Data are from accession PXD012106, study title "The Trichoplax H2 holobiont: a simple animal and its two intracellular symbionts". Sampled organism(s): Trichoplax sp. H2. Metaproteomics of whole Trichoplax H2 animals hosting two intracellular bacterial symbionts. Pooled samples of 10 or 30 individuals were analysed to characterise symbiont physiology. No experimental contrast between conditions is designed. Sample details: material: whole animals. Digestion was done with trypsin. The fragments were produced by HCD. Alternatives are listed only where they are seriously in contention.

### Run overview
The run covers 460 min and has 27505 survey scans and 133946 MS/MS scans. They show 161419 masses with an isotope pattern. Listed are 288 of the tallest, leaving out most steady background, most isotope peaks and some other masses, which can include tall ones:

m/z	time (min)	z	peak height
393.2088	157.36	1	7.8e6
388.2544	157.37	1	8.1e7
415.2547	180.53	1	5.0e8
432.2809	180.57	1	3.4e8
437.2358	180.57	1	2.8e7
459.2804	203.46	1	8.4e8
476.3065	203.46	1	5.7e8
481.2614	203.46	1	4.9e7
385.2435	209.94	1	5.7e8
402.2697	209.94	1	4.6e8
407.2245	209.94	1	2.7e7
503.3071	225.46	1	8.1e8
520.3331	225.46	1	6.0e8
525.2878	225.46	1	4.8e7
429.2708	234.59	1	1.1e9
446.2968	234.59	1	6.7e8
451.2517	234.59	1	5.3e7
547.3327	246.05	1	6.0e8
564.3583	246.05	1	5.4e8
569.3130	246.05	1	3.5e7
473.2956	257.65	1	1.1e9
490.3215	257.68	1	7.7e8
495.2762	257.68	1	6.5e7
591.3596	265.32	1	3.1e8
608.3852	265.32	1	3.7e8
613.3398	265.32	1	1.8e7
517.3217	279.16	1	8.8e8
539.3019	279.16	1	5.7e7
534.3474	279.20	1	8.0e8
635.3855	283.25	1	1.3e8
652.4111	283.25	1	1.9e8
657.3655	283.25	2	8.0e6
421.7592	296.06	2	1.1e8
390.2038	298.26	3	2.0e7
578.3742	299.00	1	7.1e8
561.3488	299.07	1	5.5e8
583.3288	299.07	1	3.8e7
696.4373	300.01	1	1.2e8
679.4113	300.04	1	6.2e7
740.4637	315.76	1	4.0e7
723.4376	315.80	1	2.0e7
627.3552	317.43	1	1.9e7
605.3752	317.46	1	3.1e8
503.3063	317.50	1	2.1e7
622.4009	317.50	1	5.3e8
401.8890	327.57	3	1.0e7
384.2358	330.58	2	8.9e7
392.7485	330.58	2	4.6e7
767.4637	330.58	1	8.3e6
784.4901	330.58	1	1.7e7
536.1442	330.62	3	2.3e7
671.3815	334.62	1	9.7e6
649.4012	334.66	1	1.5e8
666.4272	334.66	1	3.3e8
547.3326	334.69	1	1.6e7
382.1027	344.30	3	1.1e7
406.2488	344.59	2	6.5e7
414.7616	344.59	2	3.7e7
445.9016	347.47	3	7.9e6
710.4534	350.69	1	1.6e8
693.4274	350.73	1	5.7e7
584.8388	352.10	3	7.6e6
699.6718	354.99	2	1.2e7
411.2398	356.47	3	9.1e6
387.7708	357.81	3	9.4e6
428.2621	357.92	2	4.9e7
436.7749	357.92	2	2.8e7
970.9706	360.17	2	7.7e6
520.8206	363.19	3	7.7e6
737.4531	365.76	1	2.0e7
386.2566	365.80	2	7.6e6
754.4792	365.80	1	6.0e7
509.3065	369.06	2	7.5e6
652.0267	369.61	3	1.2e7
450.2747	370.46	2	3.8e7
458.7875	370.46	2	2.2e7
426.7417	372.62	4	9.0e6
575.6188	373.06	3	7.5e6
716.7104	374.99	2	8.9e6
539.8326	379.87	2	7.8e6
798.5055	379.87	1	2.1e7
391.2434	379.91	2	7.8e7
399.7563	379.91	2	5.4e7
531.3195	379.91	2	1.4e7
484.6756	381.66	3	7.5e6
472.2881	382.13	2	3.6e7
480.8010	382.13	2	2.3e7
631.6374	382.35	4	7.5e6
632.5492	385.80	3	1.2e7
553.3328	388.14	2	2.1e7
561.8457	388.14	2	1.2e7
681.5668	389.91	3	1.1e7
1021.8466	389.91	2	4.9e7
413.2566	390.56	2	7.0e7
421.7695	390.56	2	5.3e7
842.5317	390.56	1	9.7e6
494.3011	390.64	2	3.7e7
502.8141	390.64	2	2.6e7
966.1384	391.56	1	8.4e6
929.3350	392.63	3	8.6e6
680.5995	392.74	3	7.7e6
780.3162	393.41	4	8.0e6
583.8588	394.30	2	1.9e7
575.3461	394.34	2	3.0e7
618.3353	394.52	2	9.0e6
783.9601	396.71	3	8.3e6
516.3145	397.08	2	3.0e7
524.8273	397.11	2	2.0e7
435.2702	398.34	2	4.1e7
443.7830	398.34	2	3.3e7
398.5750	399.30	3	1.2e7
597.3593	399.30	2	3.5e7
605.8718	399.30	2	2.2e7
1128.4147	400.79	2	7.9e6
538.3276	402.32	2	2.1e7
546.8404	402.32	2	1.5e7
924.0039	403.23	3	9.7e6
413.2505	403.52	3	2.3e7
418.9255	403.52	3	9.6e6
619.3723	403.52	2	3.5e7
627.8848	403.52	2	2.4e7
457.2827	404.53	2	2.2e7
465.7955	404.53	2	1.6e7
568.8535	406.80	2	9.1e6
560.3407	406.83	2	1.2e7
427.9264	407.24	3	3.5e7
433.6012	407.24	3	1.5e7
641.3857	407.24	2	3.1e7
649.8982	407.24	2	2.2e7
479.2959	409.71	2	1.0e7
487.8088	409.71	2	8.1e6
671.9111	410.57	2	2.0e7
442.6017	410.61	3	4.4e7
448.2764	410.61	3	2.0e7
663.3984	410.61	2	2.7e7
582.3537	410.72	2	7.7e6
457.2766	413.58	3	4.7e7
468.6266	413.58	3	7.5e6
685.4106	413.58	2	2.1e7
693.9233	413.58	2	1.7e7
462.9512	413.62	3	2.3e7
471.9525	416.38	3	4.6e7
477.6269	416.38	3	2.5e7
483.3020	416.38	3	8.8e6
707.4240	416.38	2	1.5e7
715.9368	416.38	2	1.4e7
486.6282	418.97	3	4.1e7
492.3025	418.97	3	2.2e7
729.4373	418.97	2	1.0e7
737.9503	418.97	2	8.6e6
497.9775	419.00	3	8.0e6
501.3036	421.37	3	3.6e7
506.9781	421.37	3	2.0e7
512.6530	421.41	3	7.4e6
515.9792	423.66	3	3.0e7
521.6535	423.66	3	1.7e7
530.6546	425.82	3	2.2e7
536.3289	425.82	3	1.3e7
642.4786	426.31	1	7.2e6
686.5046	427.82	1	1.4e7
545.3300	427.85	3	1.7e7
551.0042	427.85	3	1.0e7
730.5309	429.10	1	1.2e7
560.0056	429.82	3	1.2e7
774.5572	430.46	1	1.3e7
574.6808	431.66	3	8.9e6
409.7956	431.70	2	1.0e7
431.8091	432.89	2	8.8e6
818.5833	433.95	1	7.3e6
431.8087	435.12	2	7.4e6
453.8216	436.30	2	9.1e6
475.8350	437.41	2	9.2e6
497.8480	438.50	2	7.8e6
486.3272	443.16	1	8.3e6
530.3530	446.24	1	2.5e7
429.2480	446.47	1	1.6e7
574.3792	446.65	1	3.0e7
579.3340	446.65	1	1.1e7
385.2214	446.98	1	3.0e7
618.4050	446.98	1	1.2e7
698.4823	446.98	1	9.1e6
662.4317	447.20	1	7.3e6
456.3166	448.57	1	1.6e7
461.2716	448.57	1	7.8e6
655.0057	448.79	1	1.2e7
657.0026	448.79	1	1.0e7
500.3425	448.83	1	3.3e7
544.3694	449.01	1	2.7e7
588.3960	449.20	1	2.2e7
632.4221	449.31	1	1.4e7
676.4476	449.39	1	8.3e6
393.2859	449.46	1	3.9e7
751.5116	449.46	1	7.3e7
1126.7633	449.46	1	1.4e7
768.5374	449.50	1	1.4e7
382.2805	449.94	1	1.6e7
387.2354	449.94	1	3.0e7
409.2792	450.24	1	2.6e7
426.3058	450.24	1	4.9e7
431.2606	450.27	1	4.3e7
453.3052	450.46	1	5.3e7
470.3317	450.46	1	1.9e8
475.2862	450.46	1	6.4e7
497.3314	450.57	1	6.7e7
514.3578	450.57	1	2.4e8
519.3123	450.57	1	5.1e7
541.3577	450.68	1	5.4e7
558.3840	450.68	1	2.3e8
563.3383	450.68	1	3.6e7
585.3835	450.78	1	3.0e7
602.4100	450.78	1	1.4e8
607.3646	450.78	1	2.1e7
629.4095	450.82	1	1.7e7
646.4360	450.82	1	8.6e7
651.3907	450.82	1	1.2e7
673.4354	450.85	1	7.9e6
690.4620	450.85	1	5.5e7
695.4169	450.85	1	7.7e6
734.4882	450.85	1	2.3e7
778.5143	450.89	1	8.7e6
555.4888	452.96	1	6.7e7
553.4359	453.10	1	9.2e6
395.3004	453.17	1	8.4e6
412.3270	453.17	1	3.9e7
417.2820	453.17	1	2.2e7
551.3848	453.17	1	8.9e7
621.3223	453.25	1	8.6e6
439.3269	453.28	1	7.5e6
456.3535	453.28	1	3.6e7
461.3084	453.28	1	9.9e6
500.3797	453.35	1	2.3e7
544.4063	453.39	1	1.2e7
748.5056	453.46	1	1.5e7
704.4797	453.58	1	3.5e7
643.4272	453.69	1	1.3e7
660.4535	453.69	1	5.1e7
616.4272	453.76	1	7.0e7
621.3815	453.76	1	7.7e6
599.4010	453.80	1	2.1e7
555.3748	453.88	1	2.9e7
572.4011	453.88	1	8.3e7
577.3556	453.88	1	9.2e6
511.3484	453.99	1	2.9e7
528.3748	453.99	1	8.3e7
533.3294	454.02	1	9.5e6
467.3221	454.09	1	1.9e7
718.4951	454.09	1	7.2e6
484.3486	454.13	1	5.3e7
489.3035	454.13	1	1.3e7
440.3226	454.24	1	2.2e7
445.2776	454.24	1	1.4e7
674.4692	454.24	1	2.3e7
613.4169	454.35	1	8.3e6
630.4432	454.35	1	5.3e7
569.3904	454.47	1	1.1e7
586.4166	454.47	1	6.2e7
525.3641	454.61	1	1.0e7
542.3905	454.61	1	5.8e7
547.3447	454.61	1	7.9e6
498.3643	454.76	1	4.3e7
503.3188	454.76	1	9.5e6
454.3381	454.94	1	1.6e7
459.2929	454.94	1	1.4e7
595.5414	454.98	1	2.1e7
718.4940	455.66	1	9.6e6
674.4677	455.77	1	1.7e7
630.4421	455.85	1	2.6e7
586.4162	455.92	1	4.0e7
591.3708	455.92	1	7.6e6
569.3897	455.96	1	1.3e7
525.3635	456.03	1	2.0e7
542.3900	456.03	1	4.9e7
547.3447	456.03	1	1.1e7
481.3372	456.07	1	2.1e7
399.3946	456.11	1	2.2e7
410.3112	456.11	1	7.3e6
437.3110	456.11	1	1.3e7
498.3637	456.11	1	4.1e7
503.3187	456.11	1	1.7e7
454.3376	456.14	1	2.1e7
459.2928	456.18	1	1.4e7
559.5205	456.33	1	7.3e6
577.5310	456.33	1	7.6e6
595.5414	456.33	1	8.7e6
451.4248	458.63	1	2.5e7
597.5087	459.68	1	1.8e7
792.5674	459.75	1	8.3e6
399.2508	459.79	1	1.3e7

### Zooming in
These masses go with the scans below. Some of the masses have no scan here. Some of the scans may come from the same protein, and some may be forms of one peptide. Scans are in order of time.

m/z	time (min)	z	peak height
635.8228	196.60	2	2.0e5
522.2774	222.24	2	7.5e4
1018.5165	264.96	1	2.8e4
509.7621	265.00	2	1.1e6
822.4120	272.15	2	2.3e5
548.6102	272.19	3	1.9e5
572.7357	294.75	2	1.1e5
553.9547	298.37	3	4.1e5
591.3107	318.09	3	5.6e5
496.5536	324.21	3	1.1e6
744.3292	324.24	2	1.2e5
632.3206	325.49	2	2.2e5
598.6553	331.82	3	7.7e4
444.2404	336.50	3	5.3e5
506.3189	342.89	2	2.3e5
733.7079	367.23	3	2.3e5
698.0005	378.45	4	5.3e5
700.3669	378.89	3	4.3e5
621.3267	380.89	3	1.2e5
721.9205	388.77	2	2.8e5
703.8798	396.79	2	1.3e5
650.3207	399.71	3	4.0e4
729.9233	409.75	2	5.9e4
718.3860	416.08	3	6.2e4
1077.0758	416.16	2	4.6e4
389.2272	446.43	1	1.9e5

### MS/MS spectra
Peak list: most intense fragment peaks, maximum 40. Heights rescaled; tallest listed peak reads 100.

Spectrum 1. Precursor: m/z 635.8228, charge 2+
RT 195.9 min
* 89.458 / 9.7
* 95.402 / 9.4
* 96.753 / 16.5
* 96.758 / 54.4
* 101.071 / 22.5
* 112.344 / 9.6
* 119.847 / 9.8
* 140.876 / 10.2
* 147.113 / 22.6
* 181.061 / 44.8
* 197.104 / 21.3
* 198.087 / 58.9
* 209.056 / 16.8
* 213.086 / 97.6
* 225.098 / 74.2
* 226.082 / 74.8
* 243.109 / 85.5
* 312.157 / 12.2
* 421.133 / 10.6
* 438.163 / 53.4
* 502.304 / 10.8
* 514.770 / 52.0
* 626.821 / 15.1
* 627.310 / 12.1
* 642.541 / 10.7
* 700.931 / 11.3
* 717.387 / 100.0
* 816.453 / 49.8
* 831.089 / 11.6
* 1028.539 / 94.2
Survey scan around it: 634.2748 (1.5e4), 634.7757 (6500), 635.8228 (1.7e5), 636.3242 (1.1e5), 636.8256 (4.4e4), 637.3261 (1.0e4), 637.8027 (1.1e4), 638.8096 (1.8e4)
Annotated peaks:
  147.113 y1 +K
  502.304 y5
  717.387 y8 +GTG
  816.453 y9 +V
  1028.539 y11 +PD
  514.770 y11++
  243.109 b2 +QN
  225.098 b2-H2O
  226.082 b2-NH3
  438.163 b4-NH3
  101.071 a1
  626.821 parent-H2O++
  627.310 parent-NH3++
  213.086 internal PD
  312.157 internal PDV
Sequence: QNPDVGTGANAVK - strong, 90%
Source protein: Aminopeptidase (TRIADDRAFT_20166, B3RHX4, Trichoplax adhaerens)

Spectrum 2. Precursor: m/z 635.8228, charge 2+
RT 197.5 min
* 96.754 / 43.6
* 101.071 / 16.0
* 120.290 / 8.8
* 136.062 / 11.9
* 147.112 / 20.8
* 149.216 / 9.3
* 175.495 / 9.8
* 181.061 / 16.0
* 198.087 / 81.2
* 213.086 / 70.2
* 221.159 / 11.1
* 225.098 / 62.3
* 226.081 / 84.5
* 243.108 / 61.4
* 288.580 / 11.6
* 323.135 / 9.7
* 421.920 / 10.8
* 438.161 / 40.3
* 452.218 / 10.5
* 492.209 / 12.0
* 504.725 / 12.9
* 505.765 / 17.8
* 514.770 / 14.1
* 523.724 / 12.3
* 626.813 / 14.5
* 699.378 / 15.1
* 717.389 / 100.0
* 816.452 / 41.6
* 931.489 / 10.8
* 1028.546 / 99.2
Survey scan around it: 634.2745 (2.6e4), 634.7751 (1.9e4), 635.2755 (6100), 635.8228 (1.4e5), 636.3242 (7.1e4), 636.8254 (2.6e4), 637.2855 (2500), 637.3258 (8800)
The same precursor as scan 1, but 2 min later. Shared peaks include scan 1's b2, y1, y8, y9, y11 and y11++.
Annotated peaks:
  147.112 y1 +K
  717.389 y8
  816.452 y9 +V
  931.489 y10 +D
  1028.546 y11 +P
  514.770 y11++
  243.108 b2 +QN
  699.378 y8-H2O
  505.765 y11-H2O++
  225.098 b2-H2O
  226.081 b2-NH3
  323.135 b3-NH3
  438.161 b4-NH3
  101.071 a1
  626.813 parent-H2O++
  213.086 internal PD
Sequence: QNPDVGTGANAVK - strong, 90%
Source protein: Aminopeptidase (TRIADDRAFT_20166, B3RHX4, Trichoplax adhaerens)

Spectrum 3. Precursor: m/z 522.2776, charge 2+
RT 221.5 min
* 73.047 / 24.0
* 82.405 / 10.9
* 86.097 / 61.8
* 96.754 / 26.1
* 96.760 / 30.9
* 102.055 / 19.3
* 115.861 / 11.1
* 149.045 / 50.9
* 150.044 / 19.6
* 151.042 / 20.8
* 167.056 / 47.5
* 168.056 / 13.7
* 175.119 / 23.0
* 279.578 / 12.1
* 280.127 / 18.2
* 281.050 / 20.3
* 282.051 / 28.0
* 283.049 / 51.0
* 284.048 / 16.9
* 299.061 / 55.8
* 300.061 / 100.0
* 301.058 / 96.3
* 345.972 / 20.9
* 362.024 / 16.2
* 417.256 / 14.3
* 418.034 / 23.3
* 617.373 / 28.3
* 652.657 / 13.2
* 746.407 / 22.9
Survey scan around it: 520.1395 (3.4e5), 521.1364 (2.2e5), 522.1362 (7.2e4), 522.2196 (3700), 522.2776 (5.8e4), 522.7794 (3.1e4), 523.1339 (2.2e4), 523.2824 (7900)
Annotated peaks:
  175.119 y1 +R
  417.256 y3 +KN
  617.373 y5 +SI
  746.407 y6 +E
  280.127 b3-H2O
  86.097 L/I immonium
  102.055 E immonium
Sequence: (pyro)-QSVESIKNR - very strong, 99%
Source protein: Aminopeptidase (TRIADDRAFT_20166, B3RHX4, Trichoplax adhaerens)

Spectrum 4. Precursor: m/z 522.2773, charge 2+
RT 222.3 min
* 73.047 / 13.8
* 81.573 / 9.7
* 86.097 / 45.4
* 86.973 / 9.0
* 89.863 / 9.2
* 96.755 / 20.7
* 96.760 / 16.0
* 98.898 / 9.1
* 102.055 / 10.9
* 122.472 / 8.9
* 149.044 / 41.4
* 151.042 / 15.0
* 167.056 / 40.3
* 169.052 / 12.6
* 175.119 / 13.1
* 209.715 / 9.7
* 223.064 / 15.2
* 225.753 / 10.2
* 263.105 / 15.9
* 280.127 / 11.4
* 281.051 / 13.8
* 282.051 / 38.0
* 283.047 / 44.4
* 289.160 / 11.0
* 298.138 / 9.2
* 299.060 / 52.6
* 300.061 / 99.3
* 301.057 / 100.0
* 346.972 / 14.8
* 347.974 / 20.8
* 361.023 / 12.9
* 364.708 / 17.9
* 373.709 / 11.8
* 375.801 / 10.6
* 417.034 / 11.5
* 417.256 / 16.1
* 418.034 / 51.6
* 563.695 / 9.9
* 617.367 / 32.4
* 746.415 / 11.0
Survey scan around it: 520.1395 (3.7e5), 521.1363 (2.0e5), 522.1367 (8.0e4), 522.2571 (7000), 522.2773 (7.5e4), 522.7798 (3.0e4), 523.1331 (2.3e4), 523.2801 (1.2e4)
Same precursor as scan 3. Recurring here: scan 3's y1, y3, y5 and y6.
Annotated peaks:
  175.119 y1 +R
  289.160 y2 +N
  417.256 y3 +K
  617.367 y5 +SI
  746.415 y6 +E
  373.709 y6++
  298.138 b3 +(pyro)-QSV
  364.708 y6-H2O++
  280.127 b3-H2O
  86.097 L/I immonium
  102.055 E immonium
Sequence: (pyro)-QSVESIKNR - very strong, 99%
Source protein: Aminopeptidase (TRIADDRAFT_20166, B3RHX4, Trichoplax adhaerens)

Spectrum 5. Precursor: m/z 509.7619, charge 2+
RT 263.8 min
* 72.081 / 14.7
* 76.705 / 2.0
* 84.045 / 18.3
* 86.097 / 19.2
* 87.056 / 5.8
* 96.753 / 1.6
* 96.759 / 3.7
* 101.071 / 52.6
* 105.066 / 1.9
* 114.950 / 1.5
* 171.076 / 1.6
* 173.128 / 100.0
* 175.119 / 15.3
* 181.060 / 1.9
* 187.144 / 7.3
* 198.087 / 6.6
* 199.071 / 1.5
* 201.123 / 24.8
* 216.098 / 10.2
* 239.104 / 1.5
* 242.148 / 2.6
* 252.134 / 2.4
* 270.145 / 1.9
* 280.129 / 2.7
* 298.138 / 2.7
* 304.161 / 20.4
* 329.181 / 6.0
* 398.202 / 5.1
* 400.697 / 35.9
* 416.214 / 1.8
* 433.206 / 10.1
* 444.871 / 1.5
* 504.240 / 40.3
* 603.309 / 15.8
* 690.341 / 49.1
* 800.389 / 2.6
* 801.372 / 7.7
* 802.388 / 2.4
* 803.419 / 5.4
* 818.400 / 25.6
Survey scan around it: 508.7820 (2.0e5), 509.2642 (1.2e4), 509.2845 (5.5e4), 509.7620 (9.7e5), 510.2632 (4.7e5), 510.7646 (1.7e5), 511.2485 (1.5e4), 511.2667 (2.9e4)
Annotated peaks:
  175.119 y1 +R
  304.161 y2 +E
  433.206 y3 +E
  504.240 y4 +A
  603.309 y5 +V
  690.341 y6 +S
  818.400 y7 +Q
  201.123 b2 +SL
  329.181 b3 +Q
  416.214 b4 +S
  800.389 y7-H2O
  801.372 y7-NH3
  400.697 y7-H2O++
  398.202 b4-H2O
  173.128 a2
  198.087 internal QS-H2O
  216.098 internal QS
  242.148 internal LQ
  72.081 V immonium
  84.045 E-H2O immonium
  86.097 L/I immonium
  101.071 Q immonium
Sequence: SLQSVAEER - very strong, 99%
Source protein: Ribosomal protein L15 (TRIADDRAFT_63178, B3RL34, Trichoplax adhaerens)

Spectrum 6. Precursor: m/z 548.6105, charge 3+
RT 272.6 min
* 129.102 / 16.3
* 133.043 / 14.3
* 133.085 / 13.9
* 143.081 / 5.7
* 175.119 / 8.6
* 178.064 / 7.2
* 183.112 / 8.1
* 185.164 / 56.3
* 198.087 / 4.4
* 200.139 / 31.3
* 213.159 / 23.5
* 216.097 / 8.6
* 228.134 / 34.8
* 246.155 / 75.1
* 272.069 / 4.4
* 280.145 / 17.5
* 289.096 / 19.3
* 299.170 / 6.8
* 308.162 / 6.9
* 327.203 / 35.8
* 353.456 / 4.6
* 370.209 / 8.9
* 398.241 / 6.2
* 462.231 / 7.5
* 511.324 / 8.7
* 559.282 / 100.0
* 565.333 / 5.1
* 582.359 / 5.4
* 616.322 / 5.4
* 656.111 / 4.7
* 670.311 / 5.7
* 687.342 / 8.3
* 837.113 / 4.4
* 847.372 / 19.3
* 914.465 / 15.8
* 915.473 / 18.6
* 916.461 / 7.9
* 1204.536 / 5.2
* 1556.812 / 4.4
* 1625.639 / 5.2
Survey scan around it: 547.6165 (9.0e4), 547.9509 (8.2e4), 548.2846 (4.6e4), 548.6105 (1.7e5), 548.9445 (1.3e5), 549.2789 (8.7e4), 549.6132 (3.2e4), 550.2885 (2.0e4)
Annotated peaks:
  175.119 y1 +R
  246.155 y2 +A
  462.231 y4 +TD
  559.282 y5 +P
  280.145 y5++
  687.342 y6 +Q
  847.372 y7 +C(cam)
  1204.536 y11
  213.159 b2 +VI
  327.203 b3 +N
  511.324 b5 +IA
  582.359 b6 +A
  670.311 y6-NH3
  565.333 b6-NH3
  185.164 a2
  143.081 internal AA
  198.087 internal SQ-H2O
  200.139 internal IN-CO
  216.097 internal SQ
  228.134 internal IN
  289.096 internal QC(cam)
  299.170 internal NIA
  370.209 internal NIAA
  133.043 C(cam) immonium
Sequence: VINIAASQC(cam)QPTDAR - very strong, 99%
Source protein: Aminopeptidase (TRIADDRAFT_20166, B3RHX4, Trichoplax adhaerens)

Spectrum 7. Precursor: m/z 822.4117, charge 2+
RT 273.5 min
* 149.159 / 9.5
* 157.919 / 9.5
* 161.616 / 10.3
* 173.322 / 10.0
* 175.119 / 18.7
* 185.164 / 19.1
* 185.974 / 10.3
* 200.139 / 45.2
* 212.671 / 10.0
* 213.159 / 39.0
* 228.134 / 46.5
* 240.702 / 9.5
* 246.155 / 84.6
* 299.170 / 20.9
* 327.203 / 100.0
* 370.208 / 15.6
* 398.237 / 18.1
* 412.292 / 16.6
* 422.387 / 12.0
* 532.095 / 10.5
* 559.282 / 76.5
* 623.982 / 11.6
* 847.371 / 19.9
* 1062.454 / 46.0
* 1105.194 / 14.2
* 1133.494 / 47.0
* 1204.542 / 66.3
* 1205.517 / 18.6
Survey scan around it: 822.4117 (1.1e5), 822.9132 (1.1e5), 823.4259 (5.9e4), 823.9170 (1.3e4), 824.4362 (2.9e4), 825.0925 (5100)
Same neutral mass as scan 6, at another charge. The peaks in common include that scan's b2, b3, y1, y2, y5, y7 and y11.
Annotated peaks:
  175.119 y1 +R
  246.155 y2 +A
  559.282 y5 +PTD
  847.371 y7 +C(cam)Q
  1062.454 y9 +SQ
  1133.494 y10 +A
  1204.542 y11 +A
  213.159 b2 +VI
  327.203 b3 +N
  185.164 a2
  200.139 internal IN-CO
  228.134 internal IN
  299.170 internal NIA
  370.208 internal NIAA
Sequence: VINIAASQC(cam)QPTDAR - very strong, 99%
Source protein: Aminopeptidase (TRIADDRAFT_20166, B3RHX4, Trichoplax adhaerens)

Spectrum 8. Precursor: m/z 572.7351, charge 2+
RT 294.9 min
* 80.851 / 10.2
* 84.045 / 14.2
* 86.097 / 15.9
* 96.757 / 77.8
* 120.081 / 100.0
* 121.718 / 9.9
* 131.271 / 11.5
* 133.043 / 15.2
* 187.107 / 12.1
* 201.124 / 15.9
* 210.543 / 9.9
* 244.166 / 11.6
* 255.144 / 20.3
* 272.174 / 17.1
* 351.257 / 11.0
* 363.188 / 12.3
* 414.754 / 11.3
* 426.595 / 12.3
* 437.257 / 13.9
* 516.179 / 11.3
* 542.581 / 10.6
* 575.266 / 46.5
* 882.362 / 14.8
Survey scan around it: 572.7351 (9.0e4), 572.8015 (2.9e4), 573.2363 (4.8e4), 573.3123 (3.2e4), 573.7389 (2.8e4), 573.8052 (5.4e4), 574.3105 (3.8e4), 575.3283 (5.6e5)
Annotated peaks:
  363.188 y3 +TDK
  575.266 y5 +PD
  882.362 y7 +C(cam)F
  120.081 F immonium
  133.043 C(cam) immonium
Sequence: FDC(cam)FPDTDK - strong, 90%
Source protein: P-type domain-containing protein (TRIADDRAFT_56703, B3RWC6, Trichoplax adhaerens)

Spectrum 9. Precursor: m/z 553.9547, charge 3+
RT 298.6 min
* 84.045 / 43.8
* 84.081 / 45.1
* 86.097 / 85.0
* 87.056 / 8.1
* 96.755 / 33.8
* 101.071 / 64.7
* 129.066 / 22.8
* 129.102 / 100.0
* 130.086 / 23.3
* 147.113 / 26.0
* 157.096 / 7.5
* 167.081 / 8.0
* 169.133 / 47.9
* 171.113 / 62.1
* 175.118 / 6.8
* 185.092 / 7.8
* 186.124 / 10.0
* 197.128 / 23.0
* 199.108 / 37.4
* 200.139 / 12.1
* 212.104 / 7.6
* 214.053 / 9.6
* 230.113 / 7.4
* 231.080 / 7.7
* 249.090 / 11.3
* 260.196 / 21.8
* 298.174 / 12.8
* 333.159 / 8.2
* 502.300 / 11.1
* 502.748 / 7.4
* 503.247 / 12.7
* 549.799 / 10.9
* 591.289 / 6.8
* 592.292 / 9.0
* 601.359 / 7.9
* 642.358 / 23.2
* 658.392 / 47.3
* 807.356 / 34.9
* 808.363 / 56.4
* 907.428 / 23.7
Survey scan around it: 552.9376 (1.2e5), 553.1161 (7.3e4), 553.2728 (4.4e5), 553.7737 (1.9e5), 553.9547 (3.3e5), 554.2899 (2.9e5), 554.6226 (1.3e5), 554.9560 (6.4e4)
Annotated peaks:
  147.113 y1 +K
  260.196 y2 +L
  502.300 y4 +NQ
  601.359 y5 +V
  658.392 y6 +G
  549.799 y10++
  642.358 y12++ +GK
  129.066 b2 +GA
  230.113 b3 +T
  129.102 y1-H2O
  130.086 y1-NH3
  212.104 b3-H2O
  101.071 a2
  333.159 internal M(ox)GK
  84.045 Q-NH3 immonium
  84.081 K-NH3 immonium
  86.097 L/I immonium
  87.056 N immonium
Sequence: GATM(ox)GKPTNQGVNQLK - very strong, 99%
Source protein: Ribosomal protein L15 (TRIADDRAFT_63178, B3RL34, Trichoplax adhaerens)

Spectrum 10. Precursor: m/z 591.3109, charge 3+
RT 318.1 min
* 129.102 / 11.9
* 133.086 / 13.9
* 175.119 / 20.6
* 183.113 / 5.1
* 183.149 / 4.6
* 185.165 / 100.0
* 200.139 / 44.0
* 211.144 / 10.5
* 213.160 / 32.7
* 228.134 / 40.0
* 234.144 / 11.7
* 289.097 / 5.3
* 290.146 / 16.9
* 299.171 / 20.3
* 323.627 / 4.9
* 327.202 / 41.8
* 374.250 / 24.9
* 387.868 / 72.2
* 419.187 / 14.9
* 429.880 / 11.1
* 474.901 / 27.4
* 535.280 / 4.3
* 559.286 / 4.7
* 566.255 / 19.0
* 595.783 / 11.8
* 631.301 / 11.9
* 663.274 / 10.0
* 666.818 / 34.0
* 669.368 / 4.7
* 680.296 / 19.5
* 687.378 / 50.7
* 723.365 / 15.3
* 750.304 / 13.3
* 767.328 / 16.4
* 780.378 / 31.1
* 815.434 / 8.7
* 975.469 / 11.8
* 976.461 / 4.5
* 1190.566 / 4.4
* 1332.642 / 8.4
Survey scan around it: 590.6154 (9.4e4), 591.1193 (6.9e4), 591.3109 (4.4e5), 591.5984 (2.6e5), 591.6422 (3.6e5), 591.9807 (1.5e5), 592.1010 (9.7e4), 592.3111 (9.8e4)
Relative to scan 6, the neutral mass is about 128.10 Da heavier. Shared peaks include scan 6's b2 and b3. Moved by the same mass: that scan's y2 to 374.250 (y3 here), y5 to 687.378 (y6 here), y6 to 815.434 (y7 here), y7 to 975.469 (y8 here), y11 to 1332.642 (y12 here).
Annotated peaks:
  374.250 y3 +ARK
  687.378 y6 +PTD
  815.434 y7 +Q
  975.469 y8 +C(cam)
  1190.566 y10 +SQ
  595.783 y10++
  631.301 y11++ +A
  1332.642 y12 +A
  666.818 y12++
  723.365 y13++ +I
  780.378 y14++ +N
  213.160 b2 +VI
  327.202 b3 +N
  129.102 y1-H2O
  669.368 y6-H2O
  185.165 a2
  200.139 internal IN-CO
  228.134 internal IN
  289.097 internal QC(cam)
  299.171 internal NIA
Sequence: VINIAASQC(cam)QPTDARK - very strong, 99%
Source protein: Aminopeptidase (TRIADDRAFT_20166, B3RHX4, Trichoplax adhaerens)

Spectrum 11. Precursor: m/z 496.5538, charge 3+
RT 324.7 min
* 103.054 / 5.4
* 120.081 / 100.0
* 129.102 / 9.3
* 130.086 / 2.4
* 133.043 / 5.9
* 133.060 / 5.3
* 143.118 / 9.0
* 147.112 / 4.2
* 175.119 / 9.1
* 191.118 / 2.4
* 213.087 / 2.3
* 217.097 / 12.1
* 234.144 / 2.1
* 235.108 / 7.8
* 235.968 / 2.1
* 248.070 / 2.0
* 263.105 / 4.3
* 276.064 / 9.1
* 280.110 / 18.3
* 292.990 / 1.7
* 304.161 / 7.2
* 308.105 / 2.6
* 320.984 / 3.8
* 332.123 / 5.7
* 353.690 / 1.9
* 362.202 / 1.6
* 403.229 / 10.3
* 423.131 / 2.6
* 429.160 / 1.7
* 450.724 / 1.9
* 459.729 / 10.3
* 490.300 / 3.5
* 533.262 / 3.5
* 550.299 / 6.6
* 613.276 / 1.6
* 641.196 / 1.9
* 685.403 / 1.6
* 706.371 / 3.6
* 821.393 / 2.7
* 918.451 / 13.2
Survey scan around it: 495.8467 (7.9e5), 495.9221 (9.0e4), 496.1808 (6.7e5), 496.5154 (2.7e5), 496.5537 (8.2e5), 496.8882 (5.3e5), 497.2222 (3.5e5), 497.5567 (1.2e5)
Annotated peaks:
  147.112 y1 +K
  234.144 y2 +S
  362.202 y3 +Q
  490.300 y4 +K
  706.371 y6 +TD
  353.690 y6++
  821.393 y7 +D
  918.451 y8 +P
  459.729 y8++
  533.262 y9++ +F
  613.276 y10++ +C(cam)
  263.105 b2 +FD
  423.131 b3 +C(cam)
  129.102 y1-H2O
  130.086 y1-NH3
  450.724 y8-H2O++
  235.108 a2
  213.087 internal PD
  248.070 internal DC(cam)-CO
  276.064 internal DC(cam)
  280.110 internal C(cam)F-CO
  308.105 internal C(cam)F
  429.160 internal PDTD
  120.081 F immonium
  133.043 C(cam) immonium
Sequence: FDC(cam)FPDTDKQSK - very strong, 99%
Source protein: P-type domain-containing protein (TRIADDRAFT_56703, B3RWC6, Trichoplax adhaerens)

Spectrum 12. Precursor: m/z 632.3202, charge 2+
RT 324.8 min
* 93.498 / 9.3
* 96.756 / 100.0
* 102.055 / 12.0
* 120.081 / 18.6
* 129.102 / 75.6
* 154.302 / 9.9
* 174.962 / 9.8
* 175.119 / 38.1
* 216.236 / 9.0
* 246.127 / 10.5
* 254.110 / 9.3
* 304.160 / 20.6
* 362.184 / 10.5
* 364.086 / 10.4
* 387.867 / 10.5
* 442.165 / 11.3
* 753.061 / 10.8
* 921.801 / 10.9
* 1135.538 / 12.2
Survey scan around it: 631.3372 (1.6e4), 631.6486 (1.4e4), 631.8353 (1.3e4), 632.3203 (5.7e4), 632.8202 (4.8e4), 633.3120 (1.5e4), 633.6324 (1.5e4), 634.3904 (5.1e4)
Annotated peaks: nothing assigned
Sequence: no peptide assigned

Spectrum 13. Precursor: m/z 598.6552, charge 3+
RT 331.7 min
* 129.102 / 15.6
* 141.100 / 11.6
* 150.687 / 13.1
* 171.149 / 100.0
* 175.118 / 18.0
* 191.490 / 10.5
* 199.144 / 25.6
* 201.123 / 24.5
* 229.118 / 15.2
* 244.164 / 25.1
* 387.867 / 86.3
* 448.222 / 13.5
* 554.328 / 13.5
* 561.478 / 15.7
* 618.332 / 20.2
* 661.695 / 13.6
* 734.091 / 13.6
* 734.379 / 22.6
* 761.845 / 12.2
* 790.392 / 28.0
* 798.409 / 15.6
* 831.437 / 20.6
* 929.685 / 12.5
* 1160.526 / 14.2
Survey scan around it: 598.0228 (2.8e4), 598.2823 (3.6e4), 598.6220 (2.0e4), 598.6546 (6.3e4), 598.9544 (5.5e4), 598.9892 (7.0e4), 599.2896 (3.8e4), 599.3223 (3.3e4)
Annotated peaks:
  175.118 y1 +R
  831.437 y8
  734.379 y14++
  798.409 y15++ +Q
  199.144 b2 +VV
  171.149 a2
Sequence: VVQTVVEAHGGLEQATR - strong, 90%
Source protein: WH1 domain-containing protein (TRIADDRAFT_54962, B3RTH0, Trichoplax adhaerens)

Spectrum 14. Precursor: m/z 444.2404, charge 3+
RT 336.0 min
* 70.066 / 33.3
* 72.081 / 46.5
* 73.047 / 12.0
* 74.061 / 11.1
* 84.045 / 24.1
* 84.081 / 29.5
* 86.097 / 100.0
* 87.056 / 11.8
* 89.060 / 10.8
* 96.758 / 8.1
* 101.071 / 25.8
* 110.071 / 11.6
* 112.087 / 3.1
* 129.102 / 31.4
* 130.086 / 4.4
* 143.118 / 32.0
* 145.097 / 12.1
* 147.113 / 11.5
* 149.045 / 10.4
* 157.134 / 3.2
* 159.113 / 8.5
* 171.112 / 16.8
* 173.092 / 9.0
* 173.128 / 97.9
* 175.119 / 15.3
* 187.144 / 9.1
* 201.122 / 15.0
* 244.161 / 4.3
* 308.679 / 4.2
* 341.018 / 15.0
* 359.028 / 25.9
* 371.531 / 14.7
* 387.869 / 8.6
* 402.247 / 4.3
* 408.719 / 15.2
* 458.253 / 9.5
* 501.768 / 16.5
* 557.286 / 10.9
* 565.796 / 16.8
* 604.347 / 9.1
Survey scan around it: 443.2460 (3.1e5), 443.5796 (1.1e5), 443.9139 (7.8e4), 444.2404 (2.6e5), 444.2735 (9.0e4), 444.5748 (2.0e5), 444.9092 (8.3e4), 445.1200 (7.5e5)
Annotated peaks:
  175.119 y1 +R
  244.161 y4++ +RVG
  308.679 y5++ +E
  408.719 y7++ +AE
  458.253 y8++ +V
  501.768 y9++ +S
  565.796 y10++ +Q
  201.122 b2 +SL
  557.286 y10-NH3++
  173.128 a2
  143.118 internal VA-CO
  171.112 internal VA
  72.081 V immonium
  84.045 E-H2O immonium
  86.097 L/I immonium
  101.071 Q immonium
  112.087 R-NH3 immonium
Sequence: SLQSVAEERVGR - very strong, 99%
Source protein: Ribosomal protein L15 (TRIADDRAFT_63178, B3RL34, Trichoplax adhaerens)

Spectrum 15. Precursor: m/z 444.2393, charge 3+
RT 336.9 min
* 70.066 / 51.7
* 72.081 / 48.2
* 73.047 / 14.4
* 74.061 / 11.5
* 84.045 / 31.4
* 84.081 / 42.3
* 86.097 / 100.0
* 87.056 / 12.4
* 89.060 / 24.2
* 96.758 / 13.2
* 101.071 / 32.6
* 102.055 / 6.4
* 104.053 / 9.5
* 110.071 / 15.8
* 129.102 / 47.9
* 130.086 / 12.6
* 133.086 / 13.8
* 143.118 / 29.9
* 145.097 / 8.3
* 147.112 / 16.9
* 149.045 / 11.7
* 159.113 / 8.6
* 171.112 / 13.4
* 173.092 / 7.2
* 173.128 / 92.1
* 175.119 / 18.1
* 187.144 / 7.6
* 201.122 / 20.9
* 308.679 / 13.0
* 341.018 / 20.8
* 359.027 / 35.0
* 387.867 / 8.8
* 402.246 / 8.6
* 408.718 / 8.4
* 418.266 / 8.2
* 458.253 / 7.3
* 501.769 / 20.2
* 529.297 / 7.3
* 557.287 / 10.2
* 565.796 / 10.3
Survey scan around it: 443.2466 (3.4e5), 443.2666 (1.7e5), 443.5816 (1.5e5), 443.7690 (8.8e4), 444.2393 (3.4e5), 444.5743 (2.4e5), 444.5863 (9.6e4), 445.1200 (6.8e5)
Same precursor as scan 14. Recurring here: scan 14's b2, y1, y5++, y7++, y8++, y9++ and y10++.
Annotated peaks:
  175.119 y1 +R
  308.679 y5++
  408.718 y7++ +AE
  458.253 y8++ +V
  501.769 y9++ +S
  565.796 y10++ +Q
  201.122 b2 +SL
  557.287 y10-NH3++
  173.128 a2
  72.081 V immonium
  84.045 E-H2O immonium
  86.097 L/I immonium
  101.071 Q immonium
  102.055 E immonium
Sequence: SLQSVAEERVGR - very strong, 98%
Source protein: Ribosomal protein L15 (TRIADDRAFT_63178, B3RL34, Trichoplax adhaerens)

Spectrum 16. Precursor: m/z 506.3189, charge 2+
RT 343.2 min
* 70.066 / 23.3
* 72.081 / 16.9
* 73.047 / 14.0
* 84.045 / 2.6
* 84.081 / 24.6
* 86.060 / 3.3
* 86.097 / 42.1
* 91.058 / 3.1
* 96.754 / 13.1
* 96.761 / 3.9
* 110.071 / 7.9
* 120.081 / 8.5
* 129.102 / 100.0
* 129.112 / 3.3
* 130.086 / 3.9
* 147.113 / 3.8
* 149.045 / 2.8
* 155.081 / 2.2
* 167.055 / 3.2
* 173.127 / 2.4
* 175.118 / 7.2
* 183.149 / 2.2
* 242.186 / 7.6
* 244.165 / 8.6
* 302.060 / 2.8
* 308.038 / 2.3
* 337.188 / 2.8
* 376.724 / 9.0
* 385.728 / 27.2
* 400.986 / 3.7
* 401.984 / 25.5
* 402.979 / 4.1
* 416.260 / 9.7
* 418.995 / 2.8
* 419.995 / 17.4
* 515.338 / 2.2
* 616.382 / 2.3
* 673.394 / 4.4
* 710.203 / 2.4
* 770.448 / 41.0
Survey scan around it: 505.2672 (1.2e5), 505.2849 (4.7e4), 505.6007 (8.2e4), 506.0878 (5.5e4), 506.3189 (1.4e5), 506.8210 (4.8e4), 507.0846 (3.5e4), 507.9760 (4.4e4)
Annotated peaks:
  175.118 y1 +R
  416.260 y4 +AIG
  616.382 y6 +TV
  673.394 y7 +G
  770.448 y8 +P
  385.728 y8++
  242.186 b2 +KI
  376.724 y8-H2O++
  155.081 internal PG
  70.066 P immonium
  72.081 V immonium
  84.081 K-NH3 immonium
  86.097 L/I immonium
  129.112 R immonium
Sequence: KIPGTVAIGR - very strong, 99%
Source protein: AB hydrolase-1 domain-containing protein (TRIADDRAFT_55364, B3RUP5, Trichoplax adhaerens)

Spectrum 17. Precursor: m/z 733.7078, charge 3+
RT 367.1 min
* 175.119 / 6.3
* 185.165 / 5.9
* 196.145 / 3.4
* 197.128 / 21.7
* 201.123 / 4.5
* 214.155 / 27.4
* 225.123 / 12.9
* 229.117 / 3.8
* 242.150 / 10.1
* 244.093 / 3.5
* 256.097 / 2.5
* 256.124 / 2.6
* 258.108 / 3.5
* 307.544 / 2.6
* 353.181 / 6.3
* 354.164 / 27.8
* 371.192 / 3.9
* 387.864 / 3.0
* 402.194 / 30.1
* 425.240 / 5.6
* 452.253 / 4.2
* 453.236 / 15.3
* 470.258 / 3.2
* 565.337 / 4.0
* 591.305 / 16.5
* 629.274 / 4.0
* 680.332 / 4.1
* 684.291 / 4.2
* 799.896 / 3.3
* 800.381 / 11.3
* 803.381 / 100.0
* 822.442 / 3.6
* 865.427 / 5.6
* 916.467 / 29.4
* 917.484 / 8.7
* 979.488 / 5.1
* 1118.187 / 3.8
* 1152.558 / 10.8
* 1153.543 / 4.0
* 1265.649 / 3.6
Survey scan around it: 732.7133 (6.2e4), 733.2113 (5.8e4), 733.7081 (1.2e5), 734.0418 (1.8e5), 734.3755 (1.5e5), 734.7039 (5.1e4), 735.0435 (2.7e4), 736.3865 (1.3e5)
Annotated peaks:
  175.119 y1 +R
  591.305 y4 +C(cam)QK
  803.381 y6 +PD
  402.194 y6++
  916.467 y7 +I
  680.332 y11++
  865.427 y14++ +LQE
  979.488 y16++ +EV
  242.150 b2 +QI
  371.192 b3 +E
  470.258 b4 +V
  799.896 y13-H2O++
  800.381 y13-NH3++
  225.123 b2-NH3
  353.181 b3-H2O
  354.164 b3-NH3
  452.253 b4-H2O
  453.236 b4-NH3
  565.337 b5-H2O
  822.442 b7-H2O
  1152.558 b10-H2O
  1153.543 b10-NH3
  1265.649 b11-H2O
  214.155 a2
  201.123 internal EV-CO
  229.117 internal EV
  244.093 internal EN
  258.108 internal QE
  629.274 internal PDC(cam)QK
Sequence: QIEVLQESENIIPDC(cam)QKR - strong, 90%
Source protein: Tubulin-specific chaperone A (TRIADDRAFT_54517, B3RS94, Trichoplax adhaerens)

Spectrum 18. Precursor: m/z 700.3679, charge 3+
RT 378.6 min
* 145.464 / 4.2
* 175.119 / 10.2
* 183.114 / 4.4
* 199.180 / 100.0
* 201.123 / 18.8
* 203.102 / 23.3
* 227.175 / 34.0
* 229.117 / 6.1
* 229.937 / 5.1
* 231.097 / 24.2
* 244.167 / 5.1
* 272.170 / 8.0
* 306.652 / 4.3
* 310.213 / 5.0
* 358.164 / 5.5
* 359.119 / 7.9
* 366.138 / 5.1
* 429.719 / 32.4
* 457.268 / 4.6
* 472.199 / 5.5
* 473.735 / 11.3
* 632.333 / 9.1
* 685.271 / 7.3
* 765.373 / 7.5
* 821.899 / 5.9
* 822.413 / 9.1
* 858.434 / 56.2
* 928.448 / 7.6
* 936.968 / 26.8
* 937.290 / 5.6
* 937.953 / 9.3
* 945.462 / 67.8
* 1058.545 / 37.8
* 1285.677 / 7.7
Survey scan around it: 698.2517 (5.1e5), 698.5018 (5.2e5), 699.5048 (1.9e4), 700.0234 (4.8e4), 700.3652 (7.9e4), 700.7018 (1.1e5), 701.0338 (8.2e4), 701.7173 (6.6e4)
Annotated peaks:
  175.119 y1 +R
  632.333 y5
  858.434 y7 +PE
  429.719 y7++
  945.462 y8 +S
  1058.545 y9 +L
  1285.677 y11 +NL
  765.373 y13++ +DE
  936.968 y16++ +TEI
  227.175 b2 +LL
  457.268 b4 +TE
  928.448 b8
  310.213 b3-H2O
  199.180 a2
  183.114 internal LS-H2O
  201.123 internal LS
  203.102 internal TE-CO
  229.117 internal ID
  231.097 internal TE
  359.119 internal DEN
  472.199 internal IDEN
Sequence: LLTEIDENLLSPEEAKER - very strong, 99%
Source protein: Splicing factor 3B subunit 1 (TRIADDRAFT_54034, B3RQX5, Trichoplax adhaerens)

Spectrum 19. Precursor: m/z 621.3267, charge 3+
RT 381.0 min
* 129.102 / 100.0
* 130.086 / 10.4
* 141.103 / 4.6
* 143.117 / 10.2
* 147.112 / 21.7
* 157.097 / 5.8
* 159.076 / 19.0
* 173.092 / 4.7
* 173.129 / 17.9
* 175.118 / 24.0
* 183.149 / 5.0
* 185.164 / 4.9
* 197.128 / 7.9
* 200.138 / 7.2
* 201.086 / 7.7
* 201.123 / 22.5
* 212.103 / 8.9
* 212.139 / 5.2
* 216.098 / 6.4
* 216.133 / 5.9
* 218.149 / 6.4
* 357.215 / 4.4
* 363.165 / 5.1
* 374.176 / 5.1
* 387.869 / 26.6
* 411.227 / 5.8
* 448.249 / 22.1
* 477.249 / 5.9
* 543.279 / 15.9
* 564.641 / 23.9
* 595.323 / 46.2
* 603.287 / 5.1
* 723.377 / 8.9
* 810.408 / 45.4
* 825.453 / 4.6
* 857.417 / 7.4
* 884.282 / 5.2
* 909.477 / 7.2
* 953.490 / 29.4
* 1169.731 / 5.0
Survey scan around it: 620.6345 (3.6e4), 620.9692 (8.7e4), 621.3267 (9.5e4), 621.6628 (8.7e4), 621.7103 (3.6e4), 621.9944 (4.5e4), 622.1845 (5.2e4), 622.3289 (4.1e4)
Annotated peaks:
  175.118 y1 +R
  448.249 y4 +SVS
  595.323 y5 +F
  723.377 y6 +Q
  810.408 y7 +S
  909.477 y8 +V
  543.279 b5
  953.490 b9
  477.249 b9++
  411.227 b4-NH3
  143.117 a2
  363.165 internal SQF
Sequence: GLEKDPLAEVSQFSVSR - strong, 90%
Source protein: EF-hand domain-containing protein (TRIADDRAFT_24458, B3RW52, Trichoplax adhaerens)

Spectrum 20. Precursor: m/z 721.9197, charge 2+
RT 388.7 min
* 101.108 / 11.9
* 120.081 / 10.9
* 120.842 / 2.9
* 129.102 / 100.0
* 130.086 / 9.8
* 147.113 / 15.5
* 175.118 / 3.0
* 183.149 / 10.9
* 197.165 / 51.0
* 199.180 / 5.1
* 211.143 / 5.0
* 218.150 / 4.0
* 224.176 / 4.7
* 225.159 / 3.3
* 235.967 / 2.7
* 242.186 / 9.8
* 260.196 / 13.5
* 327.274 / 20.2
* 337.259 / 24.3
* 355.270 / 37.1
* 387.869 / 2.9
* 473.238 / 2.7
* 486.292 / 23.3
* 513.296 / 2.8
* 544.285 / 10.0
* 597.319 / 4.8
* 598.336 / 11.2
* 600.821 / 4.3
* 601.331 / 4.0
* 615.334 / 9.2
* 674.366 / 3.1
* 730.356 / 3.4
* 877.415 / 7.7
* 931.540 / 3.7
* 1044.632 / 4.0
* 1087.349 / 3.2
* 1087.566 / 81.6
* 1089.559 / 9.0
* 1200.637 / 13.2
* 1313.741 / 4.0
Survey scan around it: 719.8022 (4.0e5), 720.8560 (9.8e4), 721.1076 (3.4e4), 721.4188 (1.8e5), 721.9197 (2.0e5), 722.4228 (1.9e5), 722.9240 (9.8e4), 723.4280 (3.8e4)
Annotated peaks:
  147.113 y1 +K
  260.196 y2 +L
  486.292 y4 +PE
  615.334 y5 +E
  730.356 y6 +D
  877.415 y7 +F
  1087.566 y9 +PL
  544.285 y9++
  1200.637 y10 +I
  600.821 y10++
  1313.741 y11 +I
  242.186 b2 +KI
  355.270 b3 +I
  129.102 y1-H2O
  130.086 y1-NH3
  597.319 y5-H2O
  224.176 b2-H2O
  225.159 b2-NH3
  337.259 b3-H2O
  101.108 a1
  327.274 a3
  183.149 internal IP-CO
  211.143 internal IP
  473.238 internal PLFD
  120.081 F immonium
Sequence: KIIPLFDEPELK via the M+1 peak - very strong, 99%
Source protein: Aminopeptidase (TRIADDRAFT_20166, B3RHX4, Trichoplax adhaerens)

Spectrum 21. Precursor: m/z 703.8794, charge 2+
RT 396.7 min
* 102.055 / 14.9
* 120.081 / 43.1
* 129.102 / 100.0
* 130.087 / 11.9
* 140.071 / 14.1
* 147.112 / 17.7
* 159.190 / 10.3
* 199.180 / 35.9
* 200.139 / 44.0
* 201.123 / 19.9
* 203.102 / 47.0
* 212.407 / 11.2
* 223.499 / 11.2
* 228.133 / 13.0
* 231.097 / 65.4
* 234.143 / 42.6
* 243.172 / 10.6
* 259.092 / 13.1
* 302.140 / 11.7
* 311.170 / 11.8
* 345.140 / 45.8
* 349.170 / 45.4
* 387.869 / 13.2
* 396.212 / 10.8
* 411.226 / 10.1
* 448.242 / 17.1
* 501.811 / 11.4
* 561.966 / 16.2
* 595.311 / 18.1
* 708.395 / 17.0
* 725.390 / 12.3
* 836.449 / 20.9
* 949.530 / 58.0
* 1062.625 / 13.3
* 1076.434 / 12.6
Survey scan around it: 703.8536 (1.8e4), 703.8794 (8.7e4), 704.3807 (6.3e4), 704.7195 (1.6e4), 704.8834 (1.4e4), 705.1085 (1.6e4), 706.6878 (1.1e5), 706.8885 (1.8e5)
Annotated peaks:
  147.112 y1 +K
  234.143 y2 +S
  349.170 y3 +D
  448.242 y4 +V
  595.311 y5 +F
  708.395 y6 +I
  836.449 y7 +Q
  949.530 y8 +L
  1062.625 y9 +L
  231.097 b2 +TE
  345.140 b3 +N
  129.102 y1-H2O
  130.087 y1-NH3
  203.102 a2
  200.139 internal NL-CO
  228.133 internal NL
  102.055 E immonium
  120.081 F immonium
Sequence: TENLLQIFVDSK - very strong, 99%
Source protein: FCH domain-containing protein (TRIADDRAFT_59405, B3S4Z5, Trichoplax adhaerens)

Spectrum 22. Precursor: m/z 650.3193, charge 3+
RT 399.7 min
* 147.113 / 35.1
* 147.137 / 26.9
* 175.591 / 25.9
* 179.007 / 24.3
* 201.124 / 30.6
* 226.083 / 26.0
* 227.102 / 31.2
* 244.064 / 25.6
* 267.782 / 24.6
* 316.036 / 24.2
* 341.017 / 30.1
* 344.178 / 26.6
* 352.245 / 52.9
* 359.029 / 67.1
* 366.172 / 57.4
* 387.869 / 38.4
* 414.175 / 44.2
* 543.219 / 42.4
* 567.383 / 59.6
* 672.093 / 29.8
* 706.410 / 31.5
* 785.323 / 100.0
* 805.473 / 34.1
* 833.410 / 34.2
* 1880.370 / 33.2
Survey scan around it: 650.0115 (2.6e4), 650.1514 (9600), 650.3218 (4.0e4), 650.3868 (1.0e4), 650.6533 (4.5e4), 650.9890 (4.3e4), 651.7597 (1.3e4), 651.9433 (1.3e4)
Annotated peaks:
  147.113 y1 +K
  706.410 y6
  805.473 y7 +V
  414.175 b3 +HEF
  543.219 b4 +E
  785.323 b6 +NQ
  833.410 y14-NH3++
Sequence: HEFENQVMEVGEILFK - strong, 90%
Source protein: thiopurine S-methyltransferase (TRIADDRAFT_60802, B3S8Z9, Trichoplax adhaerens)

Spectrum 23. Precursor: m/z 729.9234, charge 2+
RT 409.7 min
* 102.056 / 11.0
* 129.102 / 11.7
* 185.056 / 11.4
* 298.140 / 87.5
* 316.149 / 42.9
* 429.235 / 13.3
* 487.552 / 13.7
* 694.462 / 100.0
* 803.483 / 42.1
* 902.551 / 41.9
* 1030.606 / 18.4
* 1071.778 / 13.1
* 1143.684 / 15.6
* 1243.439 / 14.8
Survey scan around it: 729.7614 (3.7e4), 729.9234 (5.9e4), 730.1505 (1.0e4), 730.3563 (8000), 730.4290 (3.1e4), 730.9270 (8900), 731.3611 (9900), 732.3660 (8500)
Annotated peaks:
  803.483 y7
  902.551 y8 +V
  1030.606 y9 +Q
  1143.684 y10 +L
  316.149 b3 +DSL
  429.235 b4 +L
  129.102 y1-H2O
  185.056 b2-H2O
  298.140 b3-H2O
Sequence: DSLLQVIDTTLLK - strong, 90%
Source protein: CNH domain-containing protein (TRIADDRAFT_61902, B3SCA5, Trichoplax adhaerens)

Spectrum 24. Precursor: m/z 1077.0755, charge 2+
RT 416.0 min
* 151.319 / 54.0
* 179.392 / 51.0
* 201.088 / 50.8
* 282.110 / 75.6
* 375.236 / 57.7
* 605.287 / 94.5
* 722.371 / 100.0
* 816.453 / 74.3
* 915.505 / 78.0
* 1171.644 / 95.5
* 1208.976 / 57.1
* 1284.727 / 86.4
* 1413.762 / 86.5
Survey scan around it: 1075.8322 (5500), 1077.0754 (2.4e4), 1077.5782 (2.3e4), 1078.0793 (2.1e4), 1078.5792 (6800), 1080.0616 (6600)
Annotated peaks:
  375.236 y3 +ISR
  816.453 y8
  1171.644 y12
  1284.727 y13 +I
  1413.762 y14 +E
  722.371 b7-H2O
  201.088 internal AE
Sequence: (pyro)-QLVDTTVEIANAVGAAEIISR - strong, 90%
Source protein: Splicing factor 3B subunit 1 (TRIADDRAFT_54034, B3RQX5, Trichoplax adhaerens)

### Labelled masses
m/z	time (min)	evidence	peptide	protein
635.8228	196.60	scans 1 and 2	QNPDVGTGANAVK	Aminopeptidase (B3RHX4)
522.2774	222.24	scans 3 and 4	(pyro)-QSVESIKNR	Aminopeptidase (B3RHX4)
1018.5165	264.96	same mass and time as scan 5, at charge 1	SLQSVAEER	Ribosomal protein L15 (B3RL34)
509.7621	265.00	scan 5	SLQSVAEER	Ribosomal protein L15 (B3RL34)
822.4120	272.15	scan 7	VINIAASQC(cam)QPTDAR	Aminopeptidase (B3RHX4)
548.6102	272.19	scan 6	VINIAASQC(cam)QPTDAR	Aminopeptidase (B3RHX4)
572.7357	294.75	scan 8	FDC(cam)FPDTDK	P-type domain-containing protein (B3RWC6)
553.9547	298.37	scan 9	GATM(ox)GKPTNQGVNQLK	Ribosomal protein L15 (B3RL34)
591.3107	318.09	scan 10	VINIAASQC(cam)QPTDARK	Aminopeptidase (B3RHX4)
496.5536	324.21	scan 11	FDC(cam)FPDTDKQSK	P-type domain-containing protein (B3RWC6)
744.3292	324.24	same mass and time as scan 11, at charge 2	FDC(cam)FPDTDKQSK	P-type domain-containing protein (B3RWC6)
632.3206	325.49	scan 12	unlabelled	-
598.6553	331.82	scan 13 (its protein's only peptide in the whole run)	VVQTVVEAHGGLEQATR	WH1 domain-containing protein (B3RTH0) (rests on one peptide)
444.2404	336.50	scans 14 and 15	SLQSVAEERVGR	Ribosomal protein L15 (B3RL34)
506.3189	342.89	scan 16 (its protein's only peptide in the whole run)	KIPGTVAIGR	AB hydrolase-1 domain-containing protein (B3RUP5) (rests on one peptide)
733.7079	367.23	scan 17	QIEVLQESENIIPDC(cam)QKR	Tubulin-specific chaperone A (B3RS94)
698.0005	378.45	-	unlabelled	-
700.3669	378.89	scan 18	LLTEIDENLLSPEEAKER	Splicing factor 3B subunit 1 (B3RQX5)
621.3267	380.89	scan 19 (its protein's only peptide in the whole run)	GLEKDPLAEVSQFSVSR	EF-hand domain-containing protein (B3RW52) (rests on one peptide)
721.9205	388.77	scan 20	KIIPLFDEPELK via the M+1 peak	Aminopeptidase (B3RHX4)
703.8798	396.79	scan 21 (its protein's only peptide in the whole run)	TENLLQIFVDSK	FCH domain-containing protein (B3S4Z5) (rests on one peptide)
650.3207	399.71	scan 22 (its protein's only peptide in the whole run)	HEFENQVMEVGEILFK	thiopurine S-methyltransferase (B3S8Z9) (rests on one peptide)
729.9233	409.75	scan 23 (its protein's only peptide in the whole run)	DSLLQVIDTTLLK	CNH domain-containing protein (B3SCA5) (rests on one peptide)
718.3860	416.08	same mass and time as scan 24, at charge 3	(pyro)-QLVDTTVEIANAVGAAEIISR	Splicing factor 3B subunit 1 (B3RQX5)
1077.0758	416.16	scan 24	(pyro)-QLVDTTVEIANAVGAAEIISR	Splicing factor 3B subunit 1 (B3RQX5)
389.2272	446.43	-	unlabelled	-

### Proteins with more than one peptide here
- Scans 1, 2, 3, 4, 6, 7, 10 and 20: 5 peptides of Aminopeptidase (TRIADDRAFT_20166, B3RHX4, Trichoplax adhaerens). These scans cover residues 155-181 and 853-874 of its 893 residues.
- Scans 5, 9, 14 and 15: 3 peptides of Ribosomal protein L15 (TRIADDRAFT_63178, B3RL34, Trichoplax adhaerens). These scans cover residues 78-93 and 97-108 of its 204 residues.
- Scans 8 and 11: 2 peptides of P-type domain-containing protein (TRIADDRAFT_56703, B3RWC6, Trichoplax adhaerens). These scans cover residues 78-89 of its 200 residues.
- Scans 18 and 24: 2 peptides of Splicing factor 3B subunit 1 (TRIADDRAFT_54034, B3RQX5, Trichoplax adhaerens). These scans cover residues 451-468 and 750-770 of its 1222 residues.